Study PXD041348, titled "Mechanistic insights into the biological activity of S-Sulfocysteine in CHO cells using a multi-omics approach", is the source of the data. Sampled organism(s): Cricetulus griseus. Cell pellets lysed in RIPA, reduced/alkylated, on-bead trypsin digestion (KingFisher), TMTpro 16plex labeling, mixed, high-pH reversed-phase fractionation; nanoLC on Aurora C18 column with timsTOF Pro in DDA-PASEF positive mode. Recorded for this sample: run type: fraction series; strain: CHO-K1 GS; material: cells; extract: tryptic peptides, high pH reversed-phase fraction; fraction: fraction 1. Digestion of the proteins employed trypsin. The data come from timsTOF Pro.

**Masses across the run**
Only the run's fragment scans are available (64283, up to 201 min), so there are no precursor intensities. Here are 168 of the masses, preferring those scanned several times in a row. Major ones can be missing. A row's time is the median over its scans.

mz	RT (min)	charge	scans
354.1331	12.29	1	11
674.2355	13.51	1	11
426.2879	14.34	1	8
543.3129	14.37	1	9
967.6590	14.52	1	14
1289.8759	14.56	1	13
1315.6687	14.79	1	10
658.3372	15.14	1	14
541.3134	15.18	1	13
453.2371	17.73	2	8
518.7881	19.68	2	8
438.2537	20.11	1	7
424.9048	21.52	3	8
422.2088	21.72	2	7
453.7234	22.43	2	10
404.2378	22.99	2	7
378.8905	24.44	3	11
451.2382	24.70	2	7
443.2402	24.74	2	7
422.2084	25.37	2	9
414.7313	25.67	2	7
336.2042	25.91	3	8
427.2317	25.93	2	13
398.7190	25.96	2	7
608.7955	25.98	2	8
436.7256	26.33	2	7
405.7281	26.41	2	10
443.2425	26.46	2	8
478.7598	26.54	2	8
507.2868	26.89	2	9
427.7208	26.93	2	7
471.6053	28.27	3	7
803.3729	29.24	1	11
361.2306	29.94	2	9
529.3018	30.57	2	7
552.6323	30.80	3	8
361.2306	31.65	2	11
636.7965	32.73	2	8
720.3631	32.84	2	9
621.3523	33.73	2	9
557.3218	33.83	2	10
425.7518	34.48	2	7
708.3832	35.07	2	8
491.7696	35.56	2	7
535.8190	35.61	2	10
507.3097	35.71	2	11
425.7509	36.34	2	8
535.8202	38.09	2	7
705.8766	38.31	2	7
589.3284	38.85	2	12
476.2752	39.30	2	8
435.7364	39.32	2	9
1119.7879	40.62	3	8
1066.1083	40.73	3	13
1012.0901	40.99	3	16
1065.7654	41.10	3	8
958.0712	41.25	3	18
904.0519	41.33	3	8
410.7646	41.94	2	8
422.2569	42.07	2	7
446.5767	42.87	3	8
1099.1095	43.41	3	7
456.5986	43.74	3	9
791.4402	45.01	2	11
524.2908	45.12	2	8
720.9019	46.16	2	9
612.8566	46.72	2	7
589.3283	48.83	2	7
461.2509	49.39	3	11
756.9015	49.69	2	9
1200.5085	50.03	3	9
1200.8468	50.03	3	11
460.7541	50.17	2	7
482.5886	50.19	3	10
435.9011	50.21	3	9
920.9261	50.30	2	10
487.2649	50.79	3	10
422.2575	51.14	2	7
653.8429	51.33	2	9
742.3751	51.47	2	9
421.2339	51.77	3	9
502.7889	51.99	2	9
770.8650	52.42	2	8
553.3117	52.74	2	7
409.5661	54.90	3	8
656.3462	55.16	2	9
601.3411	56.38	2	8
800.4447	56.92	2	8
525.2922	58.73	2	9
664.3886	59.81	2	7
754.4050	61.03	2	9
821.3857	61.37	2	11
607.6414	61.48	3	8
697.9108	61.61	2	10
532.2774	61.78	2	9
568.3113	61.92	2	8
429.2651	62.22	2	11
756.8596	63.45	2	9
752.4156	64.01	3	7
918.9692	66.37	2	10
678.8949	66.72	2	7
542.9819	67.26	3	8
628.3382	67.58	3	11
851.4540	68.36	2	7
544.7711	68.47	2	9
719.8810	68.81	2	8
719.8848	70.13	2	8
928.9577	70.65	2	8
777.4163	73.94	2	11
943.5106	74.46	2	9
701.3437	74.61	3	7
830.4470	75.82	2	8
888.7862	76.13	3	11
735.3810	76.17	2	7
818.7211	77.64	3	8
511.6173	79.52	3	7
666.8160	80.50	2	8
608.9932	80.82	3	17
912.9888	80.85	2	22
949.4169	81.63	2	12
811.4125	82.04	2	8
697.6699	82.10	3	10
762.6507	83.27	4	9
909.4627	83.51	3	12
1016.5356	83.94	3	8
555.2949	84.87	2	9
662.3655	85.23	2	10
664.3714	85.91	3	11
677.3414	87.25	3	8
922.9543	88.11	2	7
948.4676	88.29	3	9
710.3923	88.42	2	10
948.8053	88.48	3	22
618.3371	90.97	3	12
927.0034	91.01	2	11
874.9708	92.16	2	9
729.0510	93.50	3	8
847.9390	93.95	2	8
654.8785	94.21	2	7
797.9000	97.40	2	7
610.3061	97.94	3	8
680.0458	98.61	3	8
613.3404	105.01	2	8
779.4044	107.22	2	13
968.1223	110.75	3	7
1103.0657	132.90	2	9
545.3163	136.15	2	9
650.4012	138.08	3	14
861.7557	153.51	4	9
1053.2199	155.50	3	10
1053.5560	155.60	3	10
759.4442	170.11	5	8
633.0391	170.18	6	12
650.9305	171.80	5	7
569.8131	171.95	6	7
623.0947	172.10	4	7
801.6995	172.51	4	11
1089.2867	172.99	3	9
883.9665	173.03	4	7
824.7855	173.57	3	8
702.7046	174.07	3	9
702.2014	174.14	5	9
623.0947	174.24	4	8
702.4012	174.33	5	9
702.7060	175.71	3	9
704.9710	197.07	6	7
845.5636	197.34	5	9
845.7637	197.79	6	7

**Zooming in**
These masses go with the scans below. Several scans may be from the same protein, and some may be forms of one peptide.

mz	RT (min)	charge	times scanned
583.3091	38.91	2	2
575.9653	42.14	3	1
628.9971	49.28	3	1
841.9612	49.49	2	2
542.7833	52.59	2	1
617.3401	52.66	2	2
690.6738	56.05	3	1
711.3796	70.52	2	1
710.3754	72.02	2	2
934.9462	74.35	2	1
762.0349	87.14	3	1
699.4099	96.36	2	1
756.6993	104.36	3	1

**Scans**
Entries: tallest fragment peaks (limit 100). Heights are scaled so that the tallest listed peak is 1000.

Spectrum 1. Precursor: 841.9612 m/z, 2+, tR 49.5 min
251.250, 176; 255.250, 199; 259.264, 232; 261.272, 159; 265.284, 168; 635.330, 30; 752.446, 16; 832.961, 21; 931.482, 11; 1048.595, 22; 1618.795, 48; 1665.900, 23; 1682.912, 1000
Matches:
- [TMTpro]-DSQPAQTAEK[TMTpro], probability 60%
- none of these, probability 40%
From: Probable RNA-binding protein 19 (Rbm19, G3GU41), if the peptide is right
Peak identities: 635.33 is b3, 752.45 is y4, 832.96 is parent-H2O²⁺, 931.48 is b6, 1048.60 is y7, 1682.91 is parent

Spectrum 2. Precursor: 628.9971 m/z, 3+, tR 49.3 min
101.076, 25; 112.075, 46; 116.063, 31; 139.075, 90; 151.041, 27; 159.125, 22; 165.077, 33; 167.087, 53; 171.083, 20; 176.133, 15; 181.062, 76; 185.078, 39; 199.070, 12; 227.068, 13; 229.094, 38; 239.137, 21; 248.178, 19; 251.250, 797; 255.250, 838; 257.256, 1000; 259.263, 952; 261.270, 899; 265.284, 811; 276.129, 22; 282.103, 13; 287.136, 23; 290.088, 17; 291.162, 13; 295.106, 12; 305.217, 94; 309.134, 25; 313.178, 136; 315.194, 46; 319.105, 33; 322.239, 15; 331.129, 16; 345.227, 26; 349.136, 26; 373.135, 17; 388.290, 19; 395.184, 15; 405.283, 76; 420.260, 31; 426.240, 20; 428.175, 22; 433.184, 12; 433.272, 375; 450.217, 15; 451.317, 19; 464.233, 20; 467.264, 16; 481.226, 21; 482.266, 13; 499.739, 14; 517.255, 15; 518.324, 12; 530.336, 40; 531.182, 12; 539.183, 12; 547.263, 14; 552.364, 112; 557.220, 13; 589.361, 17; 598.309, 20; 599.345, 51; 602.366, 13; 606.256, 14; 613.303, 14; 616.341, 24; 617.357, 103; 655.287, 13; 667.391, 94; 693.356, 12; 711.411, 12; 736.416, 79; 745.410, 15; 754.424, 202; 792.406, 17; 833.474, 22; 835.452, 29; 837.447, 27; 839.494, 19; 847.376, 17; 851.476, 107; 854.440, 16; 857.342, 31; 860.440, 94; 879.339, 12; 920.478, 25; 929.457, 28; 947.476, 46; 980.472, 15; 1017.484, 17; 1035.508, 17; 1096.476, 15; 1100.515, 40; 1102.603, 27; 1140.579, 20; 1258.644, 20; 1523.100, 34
Matches:
- [TMTpro]-QPSQDSSPSDTK[TMTpro], probability 99%
From: Probable RNA-binding protein 19 (Rbm19, G3GU41)
Peak identities: 405.28 is a1, 426.24 is y5²⁺, 433.27 is b1, 451.32 is y1, 552.36 is y2, 589.36 is a3, 599.35 is b3-H2O, 617.36 is b3, 667.39 is y3, 736.42 is y4-H2O, 745.41 is b4, 754.42 is y4, 833.47 is y5-H2O, 851.48 is y5, 860.44 is b5, 929.46 is b6-H2O, 947.48 is b6, 1017.48 is b7-NH3, 1140.58 is y8

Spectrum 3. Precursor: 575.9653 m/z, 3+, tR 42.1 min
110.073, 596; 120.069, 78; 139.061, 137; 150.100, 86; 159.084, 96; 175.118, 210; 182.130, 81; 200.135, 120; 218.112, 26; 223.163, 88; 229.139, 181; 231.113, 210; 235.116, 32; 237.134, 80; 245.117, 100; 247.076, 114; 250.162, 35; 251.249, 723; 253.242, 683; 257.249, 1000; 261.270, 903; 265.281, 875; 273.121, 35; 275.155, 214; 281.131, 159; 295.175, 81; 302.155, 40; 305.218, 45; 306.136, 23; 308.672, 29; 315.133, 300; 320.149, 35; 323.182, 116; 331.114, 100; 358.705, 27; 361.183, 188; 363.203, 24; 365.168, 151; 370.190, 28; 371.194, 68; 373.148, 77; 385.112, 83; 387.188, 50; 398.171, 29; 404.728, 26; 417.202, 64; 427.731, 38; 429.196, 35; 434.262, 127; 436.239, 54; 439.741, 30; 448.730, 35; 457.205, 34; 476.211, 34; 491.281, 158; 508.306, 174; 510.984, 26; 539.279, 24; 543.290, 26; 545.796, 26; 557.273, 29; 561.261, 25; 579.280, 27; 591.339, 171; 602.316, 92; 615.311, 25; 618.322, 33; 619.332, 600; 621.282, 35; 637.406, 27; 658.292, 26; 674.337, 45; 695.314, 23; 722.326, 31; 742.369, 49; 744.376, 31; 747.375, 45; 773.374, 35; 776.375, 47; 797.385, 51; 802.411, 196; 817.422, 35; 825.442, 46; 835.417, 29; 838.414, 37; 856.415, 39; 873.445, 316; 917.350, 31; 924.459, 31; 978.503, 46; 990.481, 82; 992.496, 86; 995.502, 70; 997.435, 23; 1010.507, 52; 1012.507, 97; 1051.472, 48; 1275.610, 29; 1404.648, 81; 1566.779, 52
Matches:
- [TMTpro]-EGQPHAQVVDADR, probability 99%
From: URB2 ribosome biogenesis 2 homolog (S. cerevisiae) (Urb2, G3GX18)
Peak identities: 110.07 is immonium H, 175.12 is y1, 273.12 is y2-NH3, 305.22 is cleaved tag, 361.18 is y3, 434.26 is b1, 476.21 is y4, 491.28 is b2, 557.27 is y5-H2O, 591.34 is a3, 602.32 is b3-NH3, 618.32 is y11²⁺, 619.33 is b3, 674.34 is y6, 776.38 is b12²⁺, 802.41 is y7, 856.42 is y8-NH3, 873.45 is y8, 992.50 is y9-H2O, 1010.51 is y9, 1275.61 is y12-NH3

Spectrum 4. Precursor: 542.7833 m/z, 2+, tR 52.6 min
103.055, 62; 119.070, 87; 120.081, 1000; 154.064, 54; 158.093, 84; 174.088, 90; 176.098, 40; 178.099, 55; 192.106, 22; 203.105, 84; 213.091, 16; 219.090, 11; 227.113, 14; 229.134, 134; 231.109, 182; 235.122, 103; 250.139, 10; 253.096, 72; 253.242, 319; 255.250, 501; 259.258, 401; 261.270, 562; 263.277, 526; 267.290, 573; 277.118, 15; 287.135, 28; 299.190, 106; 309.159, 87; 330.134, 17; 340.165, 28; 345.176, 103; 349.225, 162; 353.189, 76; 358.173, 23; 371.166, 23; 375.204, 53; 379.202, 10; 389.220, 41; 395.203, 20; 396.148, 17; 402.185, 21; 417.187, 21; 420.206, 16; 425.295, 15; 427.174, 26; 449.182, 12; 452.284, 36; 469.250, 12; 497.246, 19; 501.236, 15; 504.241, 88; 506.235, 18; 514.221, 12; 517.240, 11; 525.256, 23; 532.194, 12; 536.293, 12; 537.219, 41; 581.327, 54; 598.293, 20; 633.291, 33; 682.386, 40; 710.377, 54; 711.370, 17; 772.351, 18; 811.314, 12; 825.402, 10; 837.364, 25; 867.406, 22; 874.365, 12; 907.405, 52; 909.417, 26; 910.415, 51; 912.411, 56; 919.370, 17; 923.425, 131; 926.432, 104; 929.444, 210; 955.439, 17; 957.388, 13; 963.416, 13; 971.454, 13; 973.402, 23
Matches: not identified

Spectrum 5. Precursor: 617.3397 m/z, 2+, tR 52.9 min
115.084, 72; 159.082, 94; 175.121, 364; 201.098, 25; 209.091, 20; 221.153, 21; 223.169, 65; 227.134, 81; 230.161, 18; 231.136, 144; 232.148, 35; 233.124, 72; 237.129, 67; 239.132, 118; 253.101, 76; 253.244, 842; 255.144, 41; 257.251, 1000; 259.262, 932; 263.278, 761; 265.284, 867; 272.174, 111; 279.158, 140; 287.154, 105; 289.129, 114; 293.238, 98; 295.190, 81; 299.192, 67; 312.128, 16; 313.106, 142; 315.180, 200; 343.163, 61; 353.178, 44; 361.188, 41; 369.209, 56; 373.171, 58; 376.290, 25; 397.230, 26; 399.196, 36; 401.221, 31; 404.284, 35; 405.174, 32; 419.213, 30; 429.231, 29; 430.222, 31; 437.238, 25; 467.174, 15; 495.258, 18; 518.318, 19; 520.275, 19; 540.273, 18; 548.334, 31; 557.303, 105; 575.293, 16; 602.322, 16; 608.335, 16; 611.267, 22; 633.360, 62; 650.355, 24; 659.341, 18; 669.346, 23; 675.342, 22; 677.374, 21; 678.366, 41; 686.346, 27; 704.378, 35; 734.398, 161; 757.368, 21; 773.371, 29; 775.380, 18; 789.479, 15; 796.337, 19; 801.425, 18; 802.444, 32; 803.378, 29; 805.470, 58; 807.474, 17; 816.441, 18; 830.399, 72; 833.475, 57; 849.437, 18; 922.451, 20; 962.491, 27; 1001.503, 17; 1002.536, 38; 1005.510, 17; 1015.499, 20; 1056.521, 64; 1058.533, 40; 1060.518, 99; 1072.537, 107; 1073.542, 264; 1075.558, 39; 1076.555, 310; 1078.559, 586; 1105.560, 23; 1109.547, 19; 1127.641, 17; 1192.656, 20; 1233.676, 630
Matches:
- [TMTpro]-VGSEGVEPR, probability 90%
From: URB2 ribosome biogenesis 2 homolog (S. cerevisiae) (Urb2, G3GX18)
Peak identities: 175.12 is y1, 255.14 is y2-NH3, 272.17 is y2, 279.16 is y5²⁺, 376.29 is a1, 401.22 is y3, 404.28 is b1, 540.27 is y5-NH3, 548.33 is b3, 557.30 is y5, 608.34 is parent-H2O²⁺, 677.37 is b4, 686.35 is y6, 734.40 is b5, 773.37 is y7, 805.47 is a6, 830.40 is y8, 833.48 is b6, 1233.68 is parent

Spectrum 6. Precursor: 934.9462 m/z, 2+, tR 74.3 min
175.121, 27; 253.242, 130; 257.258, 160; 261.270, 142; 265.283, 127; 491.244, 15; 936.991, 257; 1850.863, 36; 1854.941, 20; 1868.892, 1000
Matches:
- [TMTpro]-NVETNQC[Carbamidomethyl]LDNMAR, probability 60%
- none of these, probability 40%
From: Polypeptide N-acetylgalactosaminyltransferase (Galnt1, A0A8C2LQL7), if the peptide is right
Peak identities: 175.12 is y1, 491.24 is y4, 1868.89 is parent

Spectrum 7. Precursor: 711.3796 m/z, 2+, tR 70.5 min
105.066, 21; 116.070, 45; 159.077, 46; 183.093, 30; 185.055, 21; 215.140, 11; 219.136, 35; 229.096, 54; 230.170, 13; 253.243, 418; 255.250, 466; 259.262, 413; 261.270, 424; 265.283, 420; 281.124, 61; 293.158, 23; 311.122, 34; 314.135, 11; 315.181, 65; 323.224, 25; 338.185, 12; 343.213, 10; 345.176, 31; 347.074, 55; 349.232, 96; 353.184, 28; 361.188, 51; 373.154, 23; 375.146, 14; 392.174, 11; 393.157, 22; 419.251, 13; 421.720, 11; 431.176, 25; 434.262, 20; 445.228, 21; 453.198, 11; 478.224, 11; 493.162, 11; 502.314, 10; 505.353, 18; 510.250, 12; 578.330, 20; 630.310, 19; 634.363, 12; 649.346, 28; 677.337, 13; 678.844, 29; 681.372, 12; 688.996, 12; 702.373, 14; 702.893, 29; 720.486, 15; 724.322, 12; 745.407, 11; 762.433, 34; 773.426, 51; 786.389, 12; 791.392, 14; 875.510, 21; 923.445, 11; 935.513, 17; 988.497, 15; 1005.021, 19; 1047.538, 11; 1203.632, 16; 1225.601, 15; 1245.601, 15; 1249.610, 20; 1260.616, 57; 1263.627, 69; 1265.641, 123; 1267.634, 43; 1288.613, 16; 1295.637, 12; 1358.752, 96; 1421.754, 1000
Matches: unassigned

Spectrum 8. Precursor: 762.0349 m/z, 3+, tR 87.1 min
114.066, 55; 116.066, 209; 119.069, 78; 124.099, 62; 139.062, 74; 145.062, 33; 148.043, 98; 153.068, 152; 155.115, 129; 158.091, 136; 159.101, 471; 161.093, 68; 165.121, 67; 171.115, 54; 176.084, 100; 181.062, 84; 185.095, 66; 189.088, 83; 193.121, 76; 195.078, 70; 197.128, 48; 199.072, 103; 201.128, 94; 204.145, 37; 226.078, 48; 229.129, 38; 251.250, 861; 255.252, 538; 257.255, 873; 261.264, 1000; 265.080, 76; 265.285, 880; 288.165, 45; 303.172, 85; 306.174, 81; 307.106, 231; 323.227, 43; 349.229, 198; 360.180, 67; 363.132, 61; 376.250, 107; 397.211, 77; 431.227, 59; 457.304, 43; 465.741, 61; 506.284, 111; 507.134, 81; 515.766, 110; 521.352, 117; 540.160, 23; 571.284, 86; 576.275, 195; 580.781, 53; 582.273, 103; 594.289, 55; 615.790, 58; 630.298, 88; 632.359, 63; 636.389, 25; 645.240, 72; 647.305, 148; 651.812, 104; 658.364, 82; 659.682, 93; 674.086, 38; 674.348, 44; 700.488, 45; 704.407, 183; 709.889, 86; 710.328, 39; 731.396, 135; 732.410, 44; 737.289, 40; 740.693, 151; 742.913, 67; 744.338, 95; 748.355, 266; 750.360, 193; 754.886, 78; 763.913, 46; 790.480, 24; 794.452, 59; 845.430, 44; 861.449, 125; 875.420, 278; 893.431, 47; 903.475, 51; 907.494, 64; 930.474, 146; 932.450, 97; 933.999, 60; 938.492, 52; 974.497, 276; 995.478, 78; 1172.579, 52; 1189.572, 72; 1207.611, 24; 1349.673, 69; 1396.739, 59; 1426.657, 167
Matches:
- [TMTpro]-APC[Carbamidomethyl]DLSM[Oxidation]QSVEVAGTDGAR, probability 90%
From: Long-chain-fatty-acid--CoA ligase (I79_020004, G3I8X2)
Peak identities: 158.09 is y1-NH3, 229.13 is y2-NH3, 303.17 is y3, 376.25 is b1, 576.28 is y6, 647.31 is y7, 740.69 is parent-CH4SO³⁺, 748.36 is b4, 861.45 is b5, 875.42 is y9, 930.47 is b6-H2O, 974.50 is y10, 1189.57 is y12

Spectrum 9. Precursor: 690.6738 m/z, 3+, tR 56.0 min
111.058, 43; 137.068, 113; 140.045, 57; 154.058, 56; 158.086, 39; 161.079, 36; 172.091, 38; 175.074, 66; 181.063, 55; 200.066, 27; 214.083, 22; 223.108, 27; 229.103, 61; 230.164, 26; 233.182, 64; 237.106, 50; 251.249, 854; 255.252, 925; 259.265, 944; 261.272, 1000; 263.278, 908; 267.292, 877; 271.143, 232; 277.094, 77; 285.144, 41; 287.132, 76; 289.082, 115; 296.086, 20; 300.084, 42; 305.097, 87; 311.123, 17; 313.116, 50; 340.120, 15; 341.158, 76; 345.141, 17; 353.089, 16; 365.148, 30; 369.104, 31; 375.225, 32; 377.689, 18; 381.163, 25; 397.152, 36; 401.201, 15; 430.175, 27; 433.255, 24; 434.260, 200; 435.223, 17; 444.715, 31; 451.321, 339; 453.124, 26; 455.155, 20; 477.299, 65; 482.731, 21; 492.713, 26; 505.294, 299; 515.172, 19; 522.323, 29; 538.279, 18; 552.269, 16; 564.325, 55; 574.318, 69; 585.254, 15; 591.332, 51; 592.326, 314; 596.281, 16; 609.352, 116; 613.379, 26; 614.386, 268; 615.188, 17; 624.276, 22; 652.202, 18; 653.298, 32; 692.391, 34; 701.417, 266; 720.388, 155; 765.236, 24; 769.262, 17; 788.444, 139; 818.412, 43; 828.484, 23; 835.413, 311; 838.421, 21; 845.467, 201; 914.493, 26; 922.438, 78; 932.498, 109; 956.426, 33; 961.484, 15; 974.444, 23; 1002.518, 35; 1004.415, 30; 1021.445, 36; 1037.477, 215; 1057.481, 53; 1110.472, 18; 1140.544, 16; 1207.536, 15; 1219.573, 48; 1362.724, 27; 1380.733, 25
Matches:
- [TMTpro]-EASQDSDTSGSSYK[TMTpro], probability 99%
From: Probable RNA-binding protein 19 (Rbm19, G3GU41)
Peak identities: 434.26 is b1, 451.32 is y1, 477.30 is a2, 505.29 is b2, 564.33 is a3, 574.32 is b3-H2O, 592.33 is b3, 614.39 is y2, 692.39 is a4, 701.42 is y3, 720.39 is b4, 788.44 is y4, 835.41 is b5, 845.47 is y5, 914.49 is y6-H2O, 922.44 is b6, 932.50 is y6, 1037.48 is b7, 1207.54 is b9-H2O

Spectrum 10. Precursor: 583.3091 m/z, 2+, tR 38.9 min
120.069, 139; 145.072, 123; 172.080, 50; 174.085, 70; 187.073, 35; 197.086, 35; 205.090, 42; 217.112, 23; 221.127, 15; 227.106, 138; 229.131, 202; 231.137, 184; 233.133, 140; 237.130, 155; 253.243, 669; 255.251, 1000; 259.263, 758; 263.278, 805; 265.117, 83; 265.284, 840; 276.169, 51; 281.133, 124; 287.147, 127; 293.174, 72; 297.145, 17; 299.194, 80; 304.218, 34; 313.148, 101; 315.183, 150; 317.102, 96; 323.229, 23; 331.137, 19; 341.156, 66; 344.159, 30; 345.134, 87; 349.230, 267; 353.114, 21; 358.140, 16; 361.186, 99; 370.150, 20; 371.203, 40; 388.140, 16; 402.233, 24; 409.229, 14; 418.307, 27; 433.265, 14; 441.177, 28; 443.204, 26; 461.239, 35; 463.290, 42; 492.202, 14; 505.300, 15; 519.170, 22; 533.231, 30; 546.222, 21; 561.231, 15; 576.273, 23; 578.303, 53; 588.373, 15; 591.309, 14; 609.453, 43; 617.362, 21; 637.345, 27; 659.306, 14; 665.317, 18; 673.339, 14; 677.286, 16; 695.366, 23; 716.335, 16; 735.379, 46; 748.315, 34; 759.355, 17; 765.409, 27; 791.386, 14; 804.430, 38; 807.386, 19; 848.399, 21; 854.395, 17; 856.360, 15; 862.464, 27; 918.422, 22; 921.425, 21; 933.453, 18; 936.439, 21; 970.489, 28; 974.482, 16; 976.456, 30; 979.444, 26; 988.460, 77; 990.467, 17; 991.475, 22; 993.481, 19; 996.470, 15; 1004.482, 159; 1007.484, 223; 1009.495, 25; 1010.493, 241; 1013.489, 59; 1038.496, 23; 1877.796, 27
Matches:
- [TMTpro]-LAGSGDGER, probability 70%
- none of these, probability 30%
From: Geranylgeranyl transferase type-1 subunit beta (Pggt1b, A0A061IDX5), if the peptide is right
Peak identities: 344.16 is y3-NH3, 361.19 is y3, 533.23 is y5, 677.29 is y7, 748.32 is y8, 862.46 is b7

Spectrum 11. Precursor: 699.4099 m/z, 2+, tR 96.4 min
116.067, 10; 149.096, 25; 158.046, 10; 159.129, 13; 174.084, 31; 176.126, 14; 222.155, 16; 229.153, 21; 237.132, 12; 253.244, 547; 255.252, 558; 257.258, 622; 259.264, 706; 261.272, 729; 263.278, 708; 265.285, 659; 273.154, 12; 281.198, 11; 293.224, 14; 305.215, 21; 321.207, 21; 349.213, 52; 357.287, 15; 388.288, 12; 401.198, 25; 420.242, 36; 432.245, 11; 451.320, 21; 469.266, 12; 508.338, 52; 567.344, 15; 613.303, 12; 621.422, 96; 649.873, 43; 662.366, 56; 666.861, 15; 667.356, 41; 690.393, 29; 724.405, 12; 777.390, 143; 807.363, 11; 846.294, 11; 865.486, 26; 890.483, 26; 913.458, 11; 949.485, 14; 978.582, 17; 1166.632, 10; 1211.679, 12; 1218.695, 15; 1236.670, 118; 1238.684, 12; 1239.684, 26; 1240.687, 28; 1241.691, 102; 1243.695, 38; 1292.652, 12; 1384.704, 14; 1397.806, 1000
Matches:
- [TMTpro]-DLEDLGK[TMTpro], probability 90%
From: Long-chain-fatty-acid--CoA ligase (I79_020004, G3I8X2)
Peak identities: 305.22 is cleaved tag, 420.24 is b1, 451.32 is y1, 508.34 is y2, 621.42 is y3, 662.37 is b3, 690.39 is parent-H2O²⁺, 777.39 is b4, 865.49 is y5, 890.48 is b5, 978.58 is y6, 1397.81 is parent

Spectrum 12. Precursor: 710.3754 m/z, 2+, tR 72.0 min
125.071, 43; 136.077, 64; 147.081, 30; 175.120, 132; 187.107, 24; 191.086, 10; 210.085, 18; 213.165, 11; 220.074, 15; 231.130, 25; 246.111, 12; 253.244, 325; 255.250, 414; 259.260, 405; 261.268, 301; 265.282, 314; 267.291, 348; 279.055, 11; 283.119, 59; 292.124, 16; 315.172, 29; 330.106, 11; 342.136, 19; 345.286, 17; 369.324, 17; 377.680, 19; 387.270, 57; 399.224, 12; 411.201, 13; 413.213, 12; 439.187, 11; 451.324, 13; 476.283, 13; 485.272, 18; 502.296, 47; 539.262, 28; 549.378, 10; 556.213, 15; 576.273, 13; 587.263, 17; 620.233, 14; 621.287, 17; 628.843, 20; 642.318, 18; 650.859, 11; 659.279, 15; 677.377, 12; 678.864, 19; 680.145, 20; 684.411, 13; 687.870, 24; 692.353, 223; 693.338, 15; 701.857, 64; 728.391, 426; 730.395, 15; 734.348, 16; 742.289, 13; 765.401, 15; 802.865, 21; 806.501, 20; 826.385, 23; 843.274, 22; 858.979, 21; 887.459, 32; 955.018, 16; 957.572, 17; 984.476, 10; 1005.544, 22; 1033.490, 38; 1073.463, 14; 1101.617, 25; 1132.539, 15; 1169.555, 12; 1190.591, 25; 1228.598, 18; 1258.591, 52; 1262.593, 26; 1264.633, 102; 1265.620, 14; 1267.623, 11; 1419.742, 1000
Matches:
- [TMTpro]-NGTDPEDVIR, probability 99%
From: Myosin regulatory light polypeptide 9 (LOC100773545, A0A3L7ICE3)
Peak identities: 175.12 is y1, 387.27 is y3, 413.21 is y7-H2O²⁺, 476.28 is b2, 485.27 is y4-NH3, 502.30 is y4, 692.35 is b4, 701.86 is parent-NH3²⁺, 728.39 is y6, 826.39 is y7-NH3, 984.48 is y9-NH3, 1033.49 is b7, 1132.54 is b8, 1228.60 is b9-NH3, 1419.74 is parent

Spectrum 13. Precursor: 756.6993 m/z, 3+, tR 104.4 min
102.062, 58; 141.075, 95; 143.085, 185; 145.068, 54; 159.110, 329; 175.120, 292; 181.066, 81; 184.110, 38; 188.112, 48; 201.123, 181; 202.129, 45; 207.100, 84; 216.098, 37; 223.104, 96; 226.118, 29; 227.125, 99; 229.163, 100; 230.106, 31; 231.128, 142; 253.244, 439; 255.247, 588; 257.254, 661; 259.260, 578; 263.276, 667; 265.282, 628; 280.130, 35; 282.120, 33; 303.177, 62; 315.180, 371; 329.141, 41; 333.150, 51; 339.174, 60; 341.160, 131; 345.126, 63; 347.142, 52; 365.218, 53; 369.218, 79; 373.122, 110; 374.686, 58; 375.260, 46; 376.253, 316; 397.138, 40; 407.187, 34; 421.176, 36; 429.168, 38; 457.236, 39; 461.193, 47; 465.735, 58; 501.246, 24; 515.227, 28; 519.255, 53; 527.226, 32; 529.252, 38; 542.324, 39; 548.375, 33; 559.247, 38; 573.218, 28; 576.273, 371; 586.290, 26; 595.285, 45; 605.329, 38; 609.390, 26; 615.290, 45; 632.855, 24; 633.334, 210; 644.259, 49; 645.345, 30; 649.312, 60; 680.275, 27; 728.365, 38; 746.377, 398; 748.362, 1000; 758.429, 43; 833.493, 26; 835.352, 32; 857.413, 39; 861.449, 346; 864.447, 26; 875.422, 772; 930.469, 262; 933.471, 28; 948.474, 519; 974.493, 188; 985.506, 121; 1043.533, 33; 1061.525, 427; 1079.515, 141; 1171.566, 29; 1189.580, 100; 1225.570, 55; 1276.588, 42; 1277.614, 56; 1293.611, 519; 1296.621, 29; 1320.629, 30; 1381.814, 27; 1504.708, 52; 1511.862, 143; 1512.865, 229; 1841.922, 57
Compared with scan 8, this peptide measures about 16.01 Da lighter. The peaks in common include that scan's b1, b4, b5, y3, y6, y9, y10 and y12.
Matches:
- [TMTpro]-APC[Carbamidomethyl]DLSMQSVEVAGTDGAR, probability 99%
From: Long-chain-fatty-acid--CoA ligase (I79_020004, G3I8X2)
Peak identities: 175.12 is y1, 201.12 is int. LS, 216.10 is int. QS, 280.13 is y6-NH3²⁺, 303.18 is y3, 376.25 is b1, 501.25 is y5-H2O, 519.26 is y5, 559.25 is y6-NH3, 576.27 is y6, 586.29 is y12-H2O²⁺, 595.29 is y12²⁺, 605.33 is a3, 633.33 is b3, 728.37 is y8-H2O, 746.38 is y8, 748.36 is b4, 857.41 is y9-H2O, 861.45 is b5, 875.42 is y9, 930.47 is b6-H2O, 948.47 is b6, 974.49 is y10, 1061.53 is y11, 1079.52 is b7, 1171.57 is y12-H2O, 1189.58 is y12, 1276.59 is b9-H2O, 1320.63 is y13, 1504.71 is b11-H2O

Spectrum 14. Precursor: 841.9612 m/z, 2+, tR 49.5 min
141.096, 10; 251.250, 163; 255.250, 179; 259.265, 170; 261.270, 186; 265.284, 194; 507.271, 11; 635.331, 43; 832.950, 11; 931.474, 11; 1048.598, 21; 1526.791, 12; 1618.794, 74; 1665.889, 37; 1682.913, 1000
Matches:
- [TMTpro]-DSQPAQTAEK[TMTpro], probability 90%
From: Probable RNA-binding protein 19 (Rbm19, G3GU41)
Peak identities: 507.27 is b2, 635.33 is b3, 832.95 is parent-H2O²⁺, 931.47 is b6, 1048.60 is y7, 1682.91 is parent

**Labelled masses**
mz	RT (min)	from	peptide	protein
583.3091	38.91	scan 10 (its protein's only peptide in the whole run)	[TMTpro]-LAGSGDGER (uncertain)	Pggt1b, if the peptide is right (rests on one peptide)
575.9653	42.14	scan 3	[TMTpro]-EGQPHAQVVDADR	Urb2
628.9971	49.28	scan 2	[TMTpro]-QPSQDSSPSDTK[TMTpro]	Rbm19
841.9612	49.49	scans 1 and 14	[TMTpro]-DSQPAQTAEK[TMTpro]	Rbm19
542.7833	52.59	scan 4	not assigned	-
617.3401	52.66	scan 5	[TMTpro]-VGSEGVEPR	Urb2
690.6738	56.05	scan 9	[TMTpro]-EASQDSDTSGSSYK[TMTpro]	Rbm19
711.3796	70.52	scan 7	not assigned	-
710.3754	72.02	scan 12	[TMTpro]-NGTDPEDVIR	Myosin regulatory light polypeptide 9 (A0A3L7ICE3)
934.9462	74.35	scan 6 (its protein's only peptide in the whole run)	[TMTpro]-NVETNQC[Carbamidomethyl]LDNMAR (uncertain)	Galnt1, if the peptide is right (rests on one peptide)
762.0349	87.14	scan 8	[TMTpro]-APC[Carbamidomethyl]DLSM[Oxidation]QSVEVAGTDGAR	Long-chain-fatty-acid--CoA ligase (G3I8X2)
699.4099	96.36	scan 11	[TMTpro]-DLEDLGK[TMTpro]	Long-chain-fatty-acid--CoA ligase (G3I8X2)
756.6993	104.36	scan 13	[TMTpro]-APC[Carbamidomethyl]DLSMQSVEVAGTDGAR	Long-chain-fatty-acid--CoA ligase (G3I8X2)

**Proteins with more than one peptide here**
- Scans 2, 9 and 14: 3 peptides of Probable RNA-binding protein 19 (Rbm19, G3GU41). These scans cover residues 101-112, 481-494 and 667-676 of its 954 residues. Scan 1 may belong here too.
- Scans 3 and 5: 2 peptides of URB2 ribosome biogenesis 2 homolog (S. cerevisiae) (Urb2, G3GX18). These scans cover residues 860-868 and 1131-1143 of its 1522 residues.
- Scans 8, 11 and 13: 2 peptides of Long-chain-fatty-acid--CoA ligase (I79_020004, G3I8X2). These scans cover residues 53-71 and 250-256 of its 724 residues.